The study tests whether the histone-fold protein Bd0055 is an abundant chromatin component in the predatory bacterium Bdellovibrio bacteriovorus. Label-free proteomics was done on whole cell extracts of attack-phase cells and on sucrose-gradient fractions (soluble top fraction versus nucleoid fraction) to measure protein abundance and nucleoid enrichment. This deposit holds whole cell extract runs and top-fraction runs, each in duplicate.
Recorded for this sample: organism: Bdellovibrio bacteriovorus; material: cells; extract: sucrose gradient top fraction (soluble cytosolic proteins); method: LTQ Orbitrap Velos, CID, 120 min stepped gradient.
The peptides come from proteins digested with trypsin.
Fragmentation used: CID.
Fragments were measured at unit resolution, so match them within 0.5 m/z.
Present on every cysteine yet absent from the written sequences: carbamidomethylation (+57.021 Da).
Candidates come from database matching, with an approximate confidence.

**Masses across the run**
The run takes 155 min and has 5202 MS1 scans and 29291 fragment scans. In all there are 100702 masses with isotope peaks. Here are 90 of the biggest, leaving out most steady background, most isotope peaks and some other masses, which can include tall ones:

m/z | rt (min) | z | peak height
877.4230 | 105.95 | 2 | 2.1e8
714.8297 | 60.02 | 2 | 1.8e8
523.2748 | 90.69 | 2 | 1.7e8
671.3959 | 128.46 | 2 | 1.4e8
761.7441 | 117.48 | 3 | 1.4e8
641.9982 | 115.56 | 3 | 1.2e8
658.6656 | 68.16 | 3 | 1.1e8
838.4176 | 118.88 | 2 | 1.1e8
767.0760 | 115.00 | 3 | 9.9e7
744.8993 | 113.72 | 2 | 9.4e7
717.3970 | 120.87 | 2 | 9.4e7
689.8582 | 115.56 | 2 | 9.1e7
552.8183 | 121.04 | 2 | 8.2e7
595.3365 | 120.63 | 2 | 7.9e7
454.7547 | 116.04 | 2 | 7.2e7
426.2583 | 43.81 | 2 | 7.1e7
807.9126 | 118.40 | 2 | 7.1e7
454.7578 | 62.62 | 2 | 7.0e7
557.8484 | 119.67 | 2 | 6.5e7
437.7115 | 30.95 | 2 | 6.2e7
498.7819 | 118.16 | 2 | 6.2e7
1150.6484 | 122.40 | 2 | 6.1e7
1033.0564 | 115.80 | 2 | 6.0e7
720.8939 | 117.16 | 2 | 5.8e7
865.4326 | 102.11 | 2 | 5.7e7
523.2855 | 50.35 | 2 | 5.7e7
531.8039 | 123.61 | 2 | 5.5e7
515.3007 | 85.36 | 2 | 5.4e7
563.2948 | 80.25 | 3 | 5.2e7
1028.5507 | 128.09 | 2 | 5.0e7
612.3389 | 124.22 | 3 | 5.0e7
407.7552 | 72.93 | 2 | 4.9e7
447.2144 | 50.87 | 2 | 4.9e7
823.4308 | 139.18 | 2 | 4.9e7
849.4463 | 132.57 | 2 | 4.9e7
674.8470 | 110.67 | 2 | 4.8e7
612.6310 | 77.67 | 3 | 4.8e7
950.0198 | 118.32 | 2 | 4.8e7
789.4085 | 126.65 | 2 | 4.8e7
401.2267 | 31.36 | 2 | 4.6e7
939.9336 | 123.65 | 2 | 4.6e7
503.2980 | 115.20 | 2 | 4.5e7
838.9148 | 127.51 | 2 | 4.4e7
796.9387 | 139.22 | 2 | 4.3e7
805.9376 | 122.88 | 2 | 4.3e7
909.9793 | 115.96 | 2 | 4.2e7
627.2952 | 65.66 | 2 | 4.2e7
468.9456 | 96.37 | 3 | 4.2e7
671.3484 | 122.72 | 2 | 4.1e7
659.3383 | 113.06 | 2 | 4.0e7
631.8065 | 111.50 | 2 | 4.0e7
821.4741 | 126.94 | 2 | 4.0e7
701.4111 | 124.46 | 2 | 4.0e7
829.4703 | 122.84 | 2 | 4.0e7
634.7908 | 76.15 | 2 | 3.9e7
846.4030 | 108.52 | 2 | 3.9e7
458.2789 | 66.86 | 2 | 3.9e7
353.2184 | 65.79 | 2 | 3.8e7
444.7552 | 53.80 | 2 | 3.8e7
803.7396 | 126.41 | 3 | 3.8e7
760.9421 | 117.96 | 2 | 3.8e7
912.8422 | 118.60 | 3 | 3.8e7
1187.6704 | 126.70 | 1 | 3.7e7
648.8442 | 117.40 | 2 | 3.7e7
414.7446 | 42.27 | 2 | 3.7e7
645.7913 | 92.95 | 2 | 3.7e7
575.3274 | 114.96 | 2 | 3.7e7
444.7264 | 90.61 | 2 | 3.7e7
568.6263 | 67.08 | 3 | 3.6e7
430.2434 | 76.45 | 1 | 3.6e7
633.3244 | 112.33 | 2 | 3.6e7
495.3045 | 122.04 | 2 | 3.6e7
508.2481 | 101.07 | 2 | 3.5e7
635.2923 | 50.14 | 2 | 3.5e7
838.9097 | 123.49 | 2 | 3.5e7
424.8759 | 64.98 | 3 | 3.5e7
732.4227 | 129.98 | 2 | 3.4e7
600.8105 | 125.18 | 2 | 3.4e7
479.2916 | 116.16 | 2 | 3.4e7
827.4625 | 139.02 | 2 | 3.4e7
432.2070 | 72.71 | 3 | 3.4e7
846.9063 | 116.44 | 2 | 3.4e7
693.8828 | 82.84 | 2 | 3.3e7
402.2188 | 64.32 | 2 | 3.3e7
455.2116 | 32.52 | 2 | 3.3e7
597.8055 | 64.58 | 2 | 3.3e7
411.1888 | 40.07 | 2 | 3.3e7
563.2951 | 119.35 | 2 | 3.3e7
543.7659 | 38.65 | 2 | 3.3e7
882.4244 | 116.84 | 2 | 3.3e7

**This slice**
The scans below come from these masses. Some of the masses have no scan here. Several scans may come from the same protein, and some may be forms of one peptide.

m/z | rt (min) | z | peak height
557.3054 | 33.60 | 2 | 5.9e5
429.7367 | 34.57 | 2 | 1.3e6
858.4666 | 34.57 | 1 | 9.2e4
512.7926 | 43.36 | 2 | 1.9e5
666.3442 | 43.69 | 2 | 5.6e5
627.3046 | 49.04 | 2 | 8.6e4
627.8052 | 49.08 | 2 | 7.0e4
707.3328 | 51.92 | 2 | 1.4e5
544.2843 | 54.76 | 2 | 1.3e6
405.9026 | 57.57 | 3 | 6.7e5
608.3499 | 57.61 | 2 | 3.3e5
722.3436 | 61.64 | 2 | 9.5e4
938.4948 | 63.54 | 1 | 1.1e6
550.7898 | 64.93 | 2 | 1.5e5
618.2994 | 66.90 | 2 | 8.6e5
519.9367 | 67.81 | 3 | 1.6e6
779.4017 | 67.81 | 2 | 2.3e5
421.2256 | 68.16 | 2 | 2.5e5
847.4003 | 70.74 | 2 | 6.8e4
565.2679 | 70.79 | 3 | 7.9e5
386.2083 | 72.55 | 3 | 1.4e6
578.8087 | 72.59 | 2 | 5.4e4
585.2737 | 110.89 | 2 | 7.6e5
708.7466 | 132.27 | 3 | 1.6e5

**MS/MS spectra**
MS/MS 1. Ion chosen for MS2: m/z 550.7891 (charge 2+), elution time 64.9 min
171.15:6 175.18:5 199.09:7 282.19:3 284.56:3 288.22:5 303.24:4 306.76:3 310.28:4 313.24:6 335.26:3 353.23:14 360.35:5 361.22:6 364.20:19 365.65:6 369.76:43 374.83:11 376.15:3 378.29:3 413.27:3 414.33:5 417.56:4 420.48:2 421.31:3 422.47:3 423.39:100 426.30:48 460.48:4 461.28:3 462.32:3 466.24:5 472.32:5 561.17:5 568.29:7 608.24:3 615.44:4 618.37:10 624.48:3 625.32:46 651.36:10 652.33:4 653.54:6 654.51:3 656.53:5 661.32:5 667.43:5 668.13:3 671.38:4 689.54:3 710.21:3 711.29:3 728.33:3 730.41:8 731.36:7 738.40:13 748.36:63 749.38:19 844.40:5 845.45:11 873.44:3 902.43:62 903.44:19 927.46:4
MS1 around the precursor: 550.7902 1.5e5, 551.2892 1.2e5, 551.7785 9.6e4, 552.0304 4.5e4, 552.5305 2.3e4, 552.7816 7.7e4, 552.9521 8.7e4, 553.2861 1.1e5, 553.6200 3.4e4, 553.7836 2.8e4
Suggested sequence: VVGPPTPYDR (95%)
Ions assigned: y1 (175.18); y5 (651.36); y6 (748.36); y6^2 (374.83); y7 (845.45); y7^2 (423.39); y8 (902.43); b2 (199.09); b4 (353.23); y6-H2O (730.41); b4-H2O (335.26); a2 (171.15); y5 M+1 (652.33); y6 M+1 (749.38); y8 M+1 (903.44)

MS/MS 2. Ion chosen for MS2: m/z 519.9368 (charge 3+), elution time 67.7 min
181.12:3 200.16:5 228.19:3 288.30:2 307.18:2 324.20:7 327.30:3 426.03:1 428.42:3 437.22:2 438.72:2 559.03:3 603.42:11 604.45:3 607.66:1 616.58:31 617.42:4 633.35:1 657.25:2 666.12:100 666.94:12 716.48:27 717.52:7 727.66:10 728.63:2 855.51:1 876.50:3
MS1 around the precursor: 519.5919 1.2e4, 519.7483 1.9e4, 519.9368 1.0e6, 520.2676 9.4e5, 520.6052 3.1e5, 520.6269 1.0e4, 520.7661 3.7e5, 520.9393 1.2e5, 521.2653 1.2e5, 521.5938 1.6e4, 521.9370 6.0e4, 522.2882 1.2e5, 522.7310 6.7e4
Suggested sequence: NLVDNNRVDTEIR (90%)
Ions assigned: y2 (288.30); y5 (633.35); y9^2 (559.03); y10^2 (616.58); y11^2 (666.12); b2 (228.19); b3 (327.30); a2 (200.16)

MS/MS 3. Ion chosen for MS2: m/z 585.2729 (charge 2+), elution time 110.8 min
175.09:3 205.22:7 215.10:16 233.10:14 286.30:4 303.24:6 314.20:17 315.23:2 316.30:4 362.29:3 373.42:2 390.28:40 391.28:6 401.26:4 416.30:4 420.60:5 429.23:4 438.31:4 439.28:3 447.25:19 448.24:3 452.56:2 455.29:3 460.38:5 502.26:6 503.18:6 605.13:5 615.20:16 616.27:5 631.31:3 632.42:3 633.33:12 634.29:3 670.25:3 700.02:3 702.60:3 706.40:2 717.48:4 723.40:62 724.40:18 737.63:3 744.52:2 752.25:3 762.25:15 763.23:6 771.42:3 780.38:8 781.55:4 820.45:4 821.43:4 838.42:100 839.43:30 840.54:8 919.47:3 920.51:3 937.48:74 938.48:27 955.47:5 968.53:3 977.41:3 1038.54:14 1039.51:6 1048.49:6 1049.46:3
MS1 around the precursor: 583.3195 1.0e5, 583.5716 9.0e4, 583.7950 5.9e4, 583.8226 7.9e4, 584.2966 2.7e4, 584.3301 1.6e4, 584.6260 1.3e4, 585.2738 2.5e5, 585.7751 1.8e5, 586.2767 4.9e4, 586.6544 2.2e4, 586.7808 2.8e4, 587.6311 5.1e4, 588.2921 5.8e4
Suggested sequence: MTVDWFSQR (99%)
Ions assigned: y1 (175.09); y2 (303.24); y3 (390.28); y5 (723.40); y6 (838.42); y7 (937.48); y8 (1038.54); b2 (233.10); b4 (447.25); b5 (633.33); b6 (780.38); y5-NH3 (706.40); y6-H2O (820.45); y6-NH3 (821.43); y7-H2O (919.47); b2-H2O (215.10); b3-H2O (314.20); b4-H2O (429.23); b5-H2O (615.20); b6-H2O (762.25); b8-H2O (977.41); a2 (205.22); y3 M+1 (391.28); b4 M+1 (448.24); b5-H2O M+1 (616.27); b5 M+1 (634.29); y5 M+1 (724.40); b6-H2O M+1 (763.23); b6 M+1 (781.55); y6 M+1 (839.43); y7 M+1 (938.48); y8 M+1 (1039.51)

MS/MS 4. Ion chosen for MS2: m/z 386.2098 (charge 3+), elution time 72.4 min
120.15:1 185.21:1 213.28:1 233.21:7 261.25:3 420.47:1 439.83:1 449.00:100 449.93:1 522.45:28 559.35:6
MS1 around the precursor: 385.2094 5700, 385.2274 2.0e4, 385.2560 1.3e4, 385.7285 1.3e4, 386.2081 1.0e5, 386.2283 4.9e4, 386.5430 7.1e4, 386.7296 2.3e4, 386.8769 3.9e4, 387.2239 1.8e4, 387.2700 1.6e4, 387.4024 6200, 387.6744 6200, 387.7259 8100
Suggested sequence: IFGGEDHIIR (90%)
Ions assigned: y8^2 (449.00); y9^2 (522.45); b2 (261.25); a2 (233.21)

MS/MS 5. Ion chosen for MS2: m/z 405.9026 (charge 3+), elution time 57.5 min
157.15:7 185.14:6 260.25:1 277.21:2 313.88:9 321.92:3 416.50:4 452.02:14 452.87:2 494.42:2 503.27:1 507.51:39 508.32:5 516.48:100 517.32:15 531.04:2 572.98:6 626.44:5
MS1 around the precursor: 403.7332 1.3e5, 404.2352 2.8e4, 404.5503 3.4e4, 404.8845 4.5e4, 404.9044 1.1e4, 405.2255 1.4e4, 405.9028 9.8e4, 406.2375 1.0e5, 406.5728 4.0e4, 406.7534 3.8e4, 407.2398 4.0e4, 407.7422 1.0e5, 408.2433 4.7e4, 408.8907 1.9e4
Suggested sequence: ALKAEIQSLDK (85%)
Ions assigned: y8^2 (452.02); y9^2 (516.48); y10^2 (572.98); b2 (185.14); b6 (626.44); b6^2 (313.88); y9-H2O^2 (507.51)

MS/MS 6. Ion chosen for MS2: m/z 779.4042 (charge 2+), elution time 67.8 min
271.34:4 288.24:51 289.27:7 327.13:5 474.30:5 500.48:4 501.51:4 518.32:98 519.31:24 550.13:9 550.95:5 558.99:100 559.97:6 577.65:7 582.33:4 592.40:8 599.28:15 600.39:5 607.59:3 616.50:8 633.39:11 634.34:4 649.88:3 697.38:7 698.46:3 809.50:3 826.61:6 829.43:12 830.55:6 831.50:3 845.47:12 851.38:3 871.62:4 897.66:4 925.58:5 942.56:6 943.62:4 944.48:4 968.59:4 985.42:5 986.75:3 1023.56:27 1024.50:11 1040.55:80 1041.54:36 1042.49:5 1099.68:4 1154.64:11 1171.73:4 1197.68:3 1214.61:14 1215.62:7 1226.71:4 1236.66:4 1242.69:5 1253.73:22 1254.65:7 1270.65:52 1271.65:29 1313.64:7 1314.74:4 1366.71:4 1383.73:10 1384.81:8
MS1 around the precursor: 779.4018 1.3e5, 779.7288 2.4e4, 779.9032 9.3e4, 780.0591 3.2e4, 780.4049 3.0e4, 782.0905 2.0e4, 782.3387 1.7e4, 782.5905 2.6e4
Same neutral mass as scan 2, at another charge and at about the same time. Recurring here: scan 2's b3, y2, y5, y9^2 and y10^2.
Suggested sequence: NLVDNNRVDTEIR (99%)
Ions assigned: y2 (288.24); y4 (518.32); y5 (633.39); y9^2 (558.99); y10^2 (616.50); b3 (327.13); b8 (925.58); b9 (1040.55); b11 (1270.65); b12 (1383.73); y9-NH3 (1099.68); y10-NH3 (1214.61); y11-NH3 (1313.64); b7-NH3 (809.50); b9-NH3 (1023.56); b11-NH3 (1253.73); b12-NH3 (1366.71); a11 (1242.69); y4 M+1 (519.31); y5 M+1 (634.34); b9-NH3 M+1 (1024.50); b9 M+1 (1041.54); y10-NH3 M+1 (1215.62); b11-NH3 M+1 (1254.65); b11 M+1 (1271.65); y11-NH3 M+1 (1314.74); b12 M+1 (1384.81)

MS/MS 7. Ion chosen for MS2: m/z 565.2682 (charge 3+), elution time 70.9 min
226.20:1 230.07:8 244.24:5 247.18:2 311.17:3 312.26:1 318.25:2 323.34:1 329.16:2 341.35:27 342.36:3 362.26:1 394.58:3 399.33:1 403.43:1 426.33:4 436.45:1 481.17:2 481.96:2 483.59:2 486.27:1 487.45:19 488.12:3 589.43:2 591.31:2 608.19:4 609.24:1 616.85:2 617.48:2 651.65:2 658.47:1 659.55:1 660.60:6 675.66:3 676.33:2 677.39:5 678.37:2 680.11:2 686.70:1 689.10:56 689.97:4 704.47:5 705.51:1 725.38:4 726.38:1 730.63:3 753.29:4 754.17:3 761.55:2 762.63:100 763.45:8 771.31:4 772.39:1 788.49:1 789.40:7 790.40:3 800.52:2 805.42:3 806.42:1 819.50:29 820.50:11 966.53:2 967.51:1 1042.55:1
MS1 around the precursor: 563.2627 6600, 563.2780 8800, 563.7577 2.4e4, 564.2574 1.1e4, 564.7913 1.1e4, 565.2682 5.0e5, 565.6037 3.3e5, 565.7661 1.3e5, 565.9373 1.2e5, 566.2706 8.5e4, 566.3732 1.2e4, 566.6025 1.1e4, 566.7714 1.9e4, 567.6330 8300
Suggested sequence: GIM[Oxidation]GSNISIQYDSHR (99%)
Ions assigned: y5 (677.39); y6 (805.42); y11^2 (660.60); y12^2 (689.10); y13^2 (762.63); b3 (318.25); y5 M+1 (678.37); y6 M+1 (806.42)

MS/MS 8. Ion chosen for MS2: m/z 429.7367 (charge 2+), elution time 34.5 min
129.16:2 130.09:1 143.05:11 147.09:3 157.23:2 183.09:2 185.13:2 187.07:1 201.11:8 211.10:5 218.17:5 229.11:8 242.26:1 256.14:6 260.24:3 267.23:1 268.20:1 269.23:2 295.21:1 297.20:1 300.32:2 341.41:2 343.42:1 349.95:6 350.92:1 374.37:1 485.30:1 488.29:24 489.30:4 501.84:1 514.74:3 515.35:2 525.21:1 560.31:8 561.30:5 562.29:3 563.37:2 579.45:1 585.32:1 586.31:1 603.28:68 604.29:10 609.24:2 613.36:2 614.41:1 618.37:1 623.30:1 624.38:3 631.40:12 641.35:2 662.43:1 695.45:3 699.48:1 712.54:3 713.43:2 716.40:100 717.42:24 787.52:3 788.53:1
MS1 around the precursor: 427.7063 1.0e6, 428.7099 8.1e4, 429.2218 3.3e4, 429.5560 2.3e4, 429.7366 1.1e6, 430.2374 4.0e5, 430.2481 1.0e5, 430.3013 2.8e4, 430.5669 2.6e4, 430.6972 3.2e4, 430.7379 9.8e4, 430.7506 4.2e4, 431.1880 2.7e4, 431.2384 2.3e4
Suggested sequence: AALDNGVAK (99%)
Ions assigned: y1 (147.09); y2 (218.17); y5 (488.29); y6 (603.28); y7 (716.40); y8 (787.52); b2 (143.05); b3 (256.14); b7 (641.35); y2-NH3 (201.11); b7-NH3 (624.38); b8-NH3 (695.45); a7 (613.36); y5 M+1 (489.30); y6 M+1 (604.29); y7 M+1 (717.42); y8 M+1 (788.53)

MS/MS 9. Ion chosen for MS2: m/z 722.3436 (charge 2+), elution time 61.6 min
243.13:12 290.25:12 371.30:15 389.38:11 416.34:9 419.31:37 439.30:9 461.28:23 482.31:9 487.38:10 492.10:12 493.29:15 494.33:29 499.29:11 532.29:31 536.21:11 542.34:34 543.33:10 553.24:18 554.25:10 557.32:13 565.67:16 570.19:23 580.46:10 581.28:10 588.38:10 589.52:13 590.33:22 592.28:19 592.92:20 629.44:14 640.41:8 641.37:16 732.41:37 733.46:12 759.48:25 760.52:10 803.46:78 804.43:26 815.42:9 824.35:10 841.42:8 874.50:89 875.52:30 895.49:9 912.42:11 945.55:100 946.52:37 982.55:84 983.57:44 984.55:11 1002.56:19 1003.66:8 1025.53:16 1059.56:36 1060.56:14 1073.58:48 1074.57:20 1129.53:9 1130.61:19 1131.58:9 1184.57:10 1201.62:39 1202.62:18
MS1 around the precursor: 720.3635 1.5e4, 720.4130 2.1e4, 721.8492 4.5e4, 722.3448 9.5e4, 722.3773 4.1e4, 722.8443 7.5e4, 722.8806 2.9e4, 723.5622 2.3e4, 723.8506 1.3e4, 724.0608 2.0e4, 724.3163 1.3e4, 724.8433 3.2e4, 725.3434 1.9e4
Suggested sequence: NQQQAAAEAIEDR (99%)
Ions assigned: y2 (290.25); y3 (419.31); y4 (532.29); y6 (732.41); y7 (803.46); y8 (874.50); y9 (945.55); y10 (1073.58); y11 (1201.62); b2 (243.13); b3 (371.30); b4 (499.29); b5 (570.19); b6 (641.37); b8 (841.42); b9 (912.42); b10 (1025.53); y11-NH3 (1184.57); b4-NH3 (482.31); b5-NH3 (553.24); b8-NH3 (824.35); b9-NH3 (895.49); a5 (542.34); y6 M+1 (733.46); y7 M+1 (804.43); y8 M+1 (875.52); y9 M+1 (946.52); y10 M+1 (1074.57); y11 M+1 (1202.62)

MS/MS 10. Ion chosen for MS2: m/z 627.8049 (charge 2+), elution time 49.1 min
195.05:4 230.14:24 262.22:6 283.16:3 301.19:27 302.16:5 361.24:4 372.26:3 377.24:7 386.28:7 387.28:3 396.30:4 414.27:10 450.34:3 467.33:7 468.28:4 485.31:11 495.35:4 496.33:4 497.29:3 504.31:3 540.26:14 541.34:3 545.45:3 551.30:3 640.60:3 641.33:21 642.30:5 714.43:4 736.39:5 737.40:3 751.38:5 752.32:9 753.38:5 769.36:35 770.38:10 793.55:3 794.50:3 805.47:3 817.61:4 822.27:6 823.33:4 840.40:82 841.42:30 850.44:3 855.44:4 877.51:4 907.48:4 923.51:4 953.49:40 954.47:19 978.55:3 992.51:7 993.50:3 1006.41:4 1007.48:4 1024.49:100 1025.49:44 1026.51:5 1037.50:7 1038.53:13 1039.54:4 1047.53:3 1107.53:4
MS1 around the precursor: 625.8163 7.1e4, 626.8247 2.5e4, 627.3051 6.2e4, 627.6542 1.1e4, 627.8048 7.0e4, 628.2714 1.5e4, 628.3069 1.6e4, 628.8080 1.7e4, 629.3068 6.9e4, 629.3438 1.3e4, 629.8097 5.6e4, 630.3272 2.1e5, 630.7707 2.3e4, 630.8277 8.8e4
Suggested sequence: TQALAQTYDDK isolated at M+1 (99%)
Ions assigned: y2 (262.22); y3 (377.24); y4 (540.26); y5 (641.33); y6 (769.36); y7 (840.40); y8 (953.49); y9 (1024.49); b2 (230.14); b3 (301.19); b4 (414.27); b5 (485.31); b7 (714.43); b8 (877.51); b9 (992.51); b10 (1107.53); y6-H2O (751.38); y6-NH3 (752.32); b3-H2O (283.16); b4-H2O (396.30); b5-H2O (467.33); a4 (386.28); y4 M+1 (541.34); y5 M+1 (642.30); y6-NH3 M+1 (753.38); y6 M+1 (770.38); y7 M+1 (841.42); y8 M+1 (954.47); b9 M+1 (993.50); y9 M+1 (1025.49)

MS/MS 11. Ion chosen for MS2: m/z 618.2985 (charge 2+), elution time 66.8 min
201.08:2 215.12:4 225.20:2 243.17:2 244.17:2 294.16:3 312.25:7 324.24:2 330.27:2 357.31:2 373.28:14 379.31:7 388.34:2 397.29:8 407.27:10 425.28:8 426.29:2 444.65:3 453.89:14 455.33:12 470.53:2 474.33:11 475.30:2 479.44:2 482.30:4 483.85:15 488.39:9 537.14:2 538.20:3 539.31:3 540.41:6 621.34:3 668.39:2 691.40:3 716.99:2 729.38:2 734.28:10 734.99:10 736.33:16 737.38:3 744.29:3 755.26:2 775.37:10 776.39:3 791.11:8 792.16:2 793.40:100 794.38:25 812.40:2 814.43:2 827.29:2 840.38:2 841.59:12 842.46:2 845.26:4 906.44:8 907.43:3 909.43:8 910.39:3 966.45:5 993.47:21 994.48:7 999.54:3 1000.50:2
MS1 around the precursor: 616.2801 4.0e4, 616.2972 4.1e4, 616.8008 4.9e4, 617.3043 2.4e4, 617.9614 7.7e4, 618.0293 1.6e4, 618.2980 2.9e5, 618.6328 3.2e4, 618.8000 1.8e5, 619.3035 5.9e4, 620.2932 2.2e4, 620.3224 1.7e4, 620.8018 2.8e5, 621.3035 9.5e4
Suggested sequence: EISIGDM[Oxidation]TPTR (99%)
Ions assigned: y3 (373.28); y4 (474.33); y5 (621.34); y6 (736.33); y7 (793.40); y7^2 (397.29); y8 (906.44); y8^2 (453.89); y9 (993.47); b2 (243.17); b3 (330.27); y7-H2O (775.37); y9-H2O^2 (488.39); b2-H2O (225.20); b3-H2O (312.25); b4-H2O (425.28); b5-H2O (482.30); b7-H2O (744.29); a2 (215.12); y4 M+1 (475.30); y6 M+1 (737.38); y7 M+1 (794.38); y8 M+1 (907.43); y9 M+1 (994.48)

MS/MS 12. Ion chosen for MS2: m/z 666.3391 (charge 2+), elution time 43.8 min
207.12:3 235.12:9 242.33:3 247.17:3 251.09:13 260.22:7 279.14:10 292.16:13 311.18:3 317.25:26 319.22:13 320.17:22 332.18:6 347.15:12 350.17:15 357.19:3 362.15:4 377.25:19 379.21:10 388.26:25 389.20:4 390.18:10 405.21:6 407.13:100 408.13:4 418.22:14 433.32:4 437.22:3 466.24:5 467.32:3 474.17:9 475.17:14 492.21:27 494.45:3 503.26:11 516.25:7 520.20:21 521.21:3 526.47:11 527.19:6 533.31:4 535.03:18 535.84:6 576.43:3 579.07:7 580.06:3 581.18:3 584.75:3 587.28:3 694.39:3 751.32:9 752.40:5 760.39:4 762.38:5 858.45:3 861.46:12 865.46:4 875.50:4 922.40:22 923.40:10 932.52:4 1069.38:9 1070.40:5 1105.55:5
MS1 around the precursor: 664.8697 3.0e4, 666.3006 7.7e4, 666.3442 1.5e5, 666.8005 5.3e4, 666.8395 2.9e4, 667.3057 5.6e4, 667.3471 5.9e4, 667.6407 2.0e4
Suggested sequence: unidentified

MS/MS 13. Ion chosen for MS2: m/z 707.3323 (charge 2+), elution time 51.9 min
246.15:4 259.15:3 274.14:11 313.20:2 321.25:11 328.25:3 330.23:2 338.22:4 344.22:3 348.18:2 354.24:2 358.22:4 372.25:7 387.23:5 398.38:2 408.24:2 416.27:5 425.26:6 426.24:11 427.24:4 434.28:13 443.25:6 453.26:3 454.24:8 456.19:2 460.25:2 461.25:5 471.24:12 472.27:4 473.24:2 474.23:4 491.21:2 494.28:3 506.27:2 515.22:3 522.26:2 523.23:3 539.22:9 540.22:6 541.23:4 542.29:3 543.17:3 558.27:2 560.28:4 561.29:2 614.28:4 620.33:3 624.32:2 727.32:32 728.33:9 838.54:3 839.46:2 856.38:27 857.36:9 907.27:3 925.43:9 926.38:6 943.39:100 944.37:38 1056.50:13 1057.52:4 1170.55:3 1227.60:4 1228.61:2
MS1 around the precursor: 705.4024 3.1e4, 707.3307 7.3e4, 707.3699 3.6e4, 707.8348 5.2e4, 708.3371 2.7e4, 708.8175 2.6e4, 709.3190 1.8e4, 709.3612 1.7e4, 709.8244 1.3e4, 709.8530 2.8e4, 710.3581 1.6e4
Suggested sequence: VSGNISESTNSYR (99%)
Ions assigned: y2 (338.22); y3 (425.26); y4 (539.22); y6 (727.32); y7 (856.38); y8 (943.39); y9 (1056.50); y10 (1170.55); y11 (1227.60); y11^2 (614.28); b4 (358.22); b5 (471.24); b6 (558.27); y3-NH3 (408.24); y4-NH3 (522.26); y8-H2O (925.43); b5-H2O (453.26); b5-NH3 (454.24); a4 (330.23); a5 (443.25); y6 M+1 (728.33); y8 M+1 (944.37); y9 M+1 (1057.52); y11 M+1 (1228.61)

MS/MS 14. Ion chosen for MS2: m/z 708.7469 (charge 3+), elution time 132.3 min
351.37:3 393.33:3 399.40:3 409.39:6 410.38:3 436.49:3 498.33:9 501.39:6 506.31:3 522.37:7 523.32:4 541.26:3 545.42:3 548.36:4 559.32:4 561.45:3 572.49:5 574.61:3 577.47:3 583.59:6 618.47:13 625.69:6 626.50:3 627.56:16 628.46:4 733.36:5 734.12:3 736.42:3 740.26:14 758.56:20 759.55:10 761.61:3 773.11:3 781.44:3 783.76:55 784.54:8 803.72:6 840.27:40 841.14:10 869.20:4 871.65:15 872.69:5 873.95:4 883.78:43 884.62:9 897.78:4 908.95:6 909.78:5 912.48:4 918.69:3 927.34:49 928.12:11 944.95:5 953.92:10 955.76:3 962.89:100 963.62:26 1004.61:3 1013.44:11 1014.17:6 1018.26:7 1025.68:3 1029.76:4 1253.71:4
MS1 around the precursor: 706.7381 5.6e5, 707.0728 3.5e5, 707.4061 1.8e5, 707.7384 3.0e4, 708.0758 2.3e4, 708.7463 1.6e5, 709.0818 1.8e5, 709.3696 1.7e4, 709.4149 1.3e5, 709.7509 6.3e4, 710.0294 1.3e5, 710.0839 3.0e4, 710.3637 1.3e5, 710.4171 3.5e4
Suggested sequence: no confident match

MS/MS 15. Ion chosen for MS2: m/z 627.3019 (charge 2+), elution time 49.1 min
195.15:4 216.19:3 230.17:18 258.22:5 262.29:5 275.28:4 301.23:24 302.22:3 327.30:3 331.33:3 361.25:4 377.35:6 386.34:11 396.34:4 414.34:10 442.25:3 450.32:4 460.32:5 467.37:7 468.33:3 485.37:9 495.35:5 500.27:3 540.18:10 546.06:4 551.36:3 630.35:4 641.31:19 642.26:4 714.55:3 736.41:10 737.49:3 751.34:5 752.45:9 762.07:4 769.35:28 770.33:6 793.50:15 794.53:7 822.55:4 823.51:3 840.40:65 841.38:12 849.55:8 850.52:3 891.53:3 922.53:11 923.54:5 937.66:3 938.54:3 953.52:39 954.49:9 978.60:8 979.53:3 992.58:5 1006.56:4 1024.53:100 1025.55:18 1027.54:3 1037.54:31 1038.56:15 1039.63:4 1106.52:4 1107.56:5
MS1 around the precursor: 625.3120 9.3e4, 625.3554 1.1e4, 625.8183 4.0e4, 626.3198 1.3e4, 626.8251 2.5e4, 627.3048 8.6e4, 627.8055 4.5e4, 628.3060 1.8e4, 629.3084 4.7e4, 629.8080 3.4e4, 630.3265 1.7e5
Suggested sequence: TQALAQTYDDK (99%)
Ions assigned: y2 (262.29); y3 (377.35); y4 (540.18); y5 (641.31); y6 (769.35); y7 (840.40); y8 (953.52); y9 (1024.53); b2 (230.17); b3 (301.23); b4 (414.34); b5 (485.37); b7 (714.55); b9 (992.58); b10 (1107.56); y6-H2O (751.34); y6-NH3 (752.45); y9-H2O (1006.56); b4-H2O (396.34); b5-H2O (467.37); a4 (386.34); a8 (849.55); y5 M+1 (642.26); y6 M+1 (770.33); y7 M+1 (841.38); y8 M+1 (954.49); y9 M+1 (1025.55)

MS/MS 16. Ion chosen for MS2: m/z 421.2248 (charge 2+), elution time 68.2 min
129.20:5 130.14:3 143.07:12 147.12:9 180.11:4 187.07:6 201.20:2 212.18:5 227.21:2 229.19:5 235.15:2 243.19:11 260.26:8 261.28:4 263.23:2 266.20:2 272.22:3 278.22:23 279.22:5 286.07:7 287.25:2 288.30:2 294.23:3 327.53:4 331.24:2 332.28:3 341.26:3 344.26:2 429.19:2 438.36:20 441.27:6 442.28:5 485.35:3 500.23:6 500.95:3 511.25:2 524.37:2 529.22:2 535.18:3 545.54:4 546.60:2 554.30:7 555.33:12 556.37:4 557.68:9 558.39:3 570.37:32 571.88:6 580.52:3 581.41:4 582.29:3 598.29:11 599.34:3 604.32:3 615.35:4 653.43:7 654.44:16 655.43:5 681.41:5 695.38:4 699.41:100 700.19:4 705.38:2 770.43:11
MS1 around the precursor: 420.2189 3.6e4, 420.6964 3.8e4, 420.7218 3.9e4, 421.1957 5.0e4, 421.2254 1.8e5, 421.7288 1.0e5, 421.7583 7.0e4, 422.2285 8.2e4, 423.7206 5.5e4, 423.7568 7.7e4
Suggested sequence: AAEYFIK (98%)
Ions assigned: y1 (147.12); y2 (260.26); y4 (570.37); y5 (699.41); y6 (770.43); b2 (143.07); b3 (272.22); b5 (582.29); b6 (695.38); y2-NH3 (243.19); y5-H2O (681.41); a5 (554.30)

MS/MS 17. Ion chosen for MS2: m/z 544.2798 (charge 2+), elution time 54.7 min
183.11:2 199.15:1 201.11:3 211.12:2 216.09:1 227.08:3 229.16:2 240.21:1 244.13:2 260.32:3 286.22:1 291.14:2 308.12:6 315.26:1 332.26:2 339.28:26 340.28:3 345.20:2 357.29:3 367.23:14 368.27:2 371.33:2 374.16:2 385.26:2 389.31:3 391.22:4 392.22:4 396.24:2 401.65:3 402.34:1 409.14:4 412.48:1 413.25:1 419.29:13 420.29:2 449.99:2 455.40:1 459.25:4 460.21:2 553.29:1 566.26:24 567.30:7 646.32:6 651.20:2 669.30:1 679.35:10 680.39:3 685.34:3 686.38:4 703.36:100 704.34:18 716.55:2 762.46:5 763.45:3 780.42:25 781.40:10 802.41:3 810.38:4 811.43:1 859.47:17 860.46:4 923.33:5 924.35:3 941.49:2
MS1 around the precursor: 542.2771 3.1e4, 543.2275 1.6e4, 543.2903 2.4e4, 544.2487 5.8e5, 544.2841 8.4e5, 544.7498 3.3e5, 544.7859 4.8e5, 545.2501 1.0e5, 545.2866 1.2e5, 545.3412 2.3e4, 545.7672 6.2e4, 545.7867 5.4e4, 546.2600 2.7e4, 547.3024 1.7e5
Suggested sequence: EVGVGEQEIK (90%)
Ions assigned: y2 (260.32); y3 (389.31); y5 (646.32); y6 (703.36); y7 (802.41); y8 (859.47); y3-H2O (371.33); y6-H2O (685.34); y6-NH3 (686.38); b2-H2O (211.12); b4-H2O (367.23); b8-H2O (810.38); b9-H2O (923.33); a2 (201.11); a4 (357.29); b4-H2O M+1 (368.27); y6 M+1 (704.34); y8 M+1 (860.46)

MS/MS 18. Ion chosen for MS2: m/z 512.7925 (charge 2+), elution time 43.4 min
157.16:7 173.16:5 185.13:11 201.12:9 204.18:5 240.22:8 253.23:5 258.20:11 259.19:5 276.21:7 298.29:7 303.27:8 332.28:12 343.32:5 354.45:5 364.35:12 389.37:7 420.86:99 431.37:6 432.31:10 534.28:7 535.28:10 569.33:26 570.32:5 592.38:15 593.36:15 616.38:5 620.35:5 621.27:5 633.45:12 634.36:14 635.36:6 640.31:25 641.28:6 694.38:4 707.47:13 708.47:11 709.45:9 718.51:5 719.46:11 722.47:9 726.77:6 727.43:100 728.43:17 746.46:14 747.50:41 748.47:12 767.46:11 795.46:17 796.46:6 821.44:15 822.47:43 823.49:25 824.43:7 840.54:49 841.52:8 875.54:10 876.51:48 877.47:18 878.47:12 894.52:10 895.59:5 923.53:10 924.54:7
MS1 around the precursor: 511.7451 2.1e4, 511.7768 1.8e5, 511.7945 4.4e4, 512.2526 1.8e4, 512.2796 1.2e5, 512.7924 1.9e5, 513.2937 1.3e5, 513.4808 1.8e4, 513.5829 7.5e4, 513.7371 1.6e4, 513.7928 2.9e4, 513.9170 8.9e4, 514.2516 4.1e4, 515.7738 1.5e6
Suggested sequence: ALISAHEVGK (99%)
Ions assigned: y2 (204.18); y3 (303.27); y4 (432.31); y5 (569.33); y6 (640.31); y7 (727.43); y7^2 (364.35); y8 (840.54); y8^2 (420.86); b2 (185.13); b3 (298.29); b6 (593.36); b7 (722.47); b8 (821.44); a2 (157.16); a7 (694.38); y5 M+1 (570.32); y6 M+1 (641.28); y7 M+1 (728.43); y8 M+1 (841.52)

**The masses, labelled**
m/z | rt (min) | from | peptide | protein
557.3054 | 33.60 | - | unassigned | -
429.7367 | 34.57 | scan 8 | AALDNGVAK | Probable UDP-glucose 4-epimerase (Q6MMF5)
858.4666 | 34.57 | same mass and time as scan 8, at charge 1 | AALDNGVAK | Probable UDP-glucose 4-epimerase (Q6MMF5)
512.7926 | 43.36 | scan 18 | ALISAHEVGK | Uncharacterized protein (Q6MGS2)
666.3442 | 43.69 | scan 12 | unassigned | -
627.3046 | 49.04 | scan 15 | TQALAQTYDDK | SHSP domain-containing protein (Q6MNI6)
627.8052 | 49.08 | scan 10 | TQALAQTYDDK isolated at M+1 | SHSP domain-containing protein (Q6MNI6)
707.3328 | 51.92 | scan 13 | VSGNISESTNSYR | Uncharacterized protein (Q6MGS2)
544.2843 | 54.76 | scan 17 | EVGVGEQEIK | Polyketide cyclase (Q6MHA0)
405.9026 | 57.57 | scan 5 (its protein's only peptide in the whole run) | ALKAEIQSLDK | Uncharacterized protein (A0A161PPX1) (rests on one peptide)
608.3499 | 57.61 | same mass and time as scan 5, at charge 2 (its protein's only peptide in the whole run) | ALKAEIQSLDK | Uncharacterized protein (A0A161PPX1) (rests on one peptide)
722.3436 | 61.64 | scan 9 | NQQQAAAEAIEDR | SHSP domain-containing protein (Q6MNI6)
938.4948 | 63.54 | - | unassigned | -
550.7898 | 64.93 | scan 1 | VVGPPTPYDR | Transcriptional regulator, MarR family (Q6MN15)
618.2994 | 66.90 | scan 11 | EISIGDM[Oxidation]TPTR | Probable UDP-glucose 4-epimerase (Q6MMF5)
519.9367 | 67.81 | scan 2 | NLVDNNRVDTEIR | Polyketide cyclase (Q6MHA0)
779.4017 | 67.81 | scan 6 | NLVDNNRVDTEIR | Polyketide cyclase (Q6MHA0)
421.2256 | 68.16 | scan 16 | AAEYFIK | Uncharacterized protein (Q6MGS2)
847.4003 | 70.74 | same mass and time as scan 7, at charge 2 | GIM[Oxidation]GSNISIQYDSHR | Probable UDP-glucose 4-epimerase (Q6MMF5)
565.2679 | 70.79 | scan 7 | GIM[Oxidation]GSNISIQYDSHR | Probable UDP-glucose 4-epimerase (Q6MMF5)
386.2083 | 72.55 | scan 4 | IFGGEDHIIR | Polyketide cyclase (Q6MHA0)
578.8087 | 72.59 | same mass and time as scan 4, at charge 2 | IFGGEDHIIR | Polyketide cyclase (Q6MHA0)
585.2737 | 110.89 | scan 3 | MTVDWFSQR | Probable UDP-glucose 4-epimerase (Q6MMF5)
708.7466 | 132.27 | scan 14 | unassigned | -

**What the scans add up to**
- Scans 2, 4, 6 and 17: 3 peptides of Polyketide cyclase (Bd3652, Q6MHA0). These scans cover residues 87-109 and 156-165 of its 181 residues.
- Scans 3, 7, 8 and 11: 4 peptides of Probable UDP-glucose 4-epimerase (Bd1678, Q6MMF5). These scans cover residues 109-117, 201-211, 256-270 and 306-314 of its 327 residues.
- Scans 9, 10 and 15: 2 peptides of SHSP domain-containing protein (Bd1268, Q6MNI6). These scans cover residues 66-78 and 89-99 of its 427 residues.
- Scans 13, 16 and 18: 3 peptides of Uncharacterized protein (Bd3850, Q6MGS2). These scans cover residues 355-364, 429-441 and 479-485 of its 557 residues.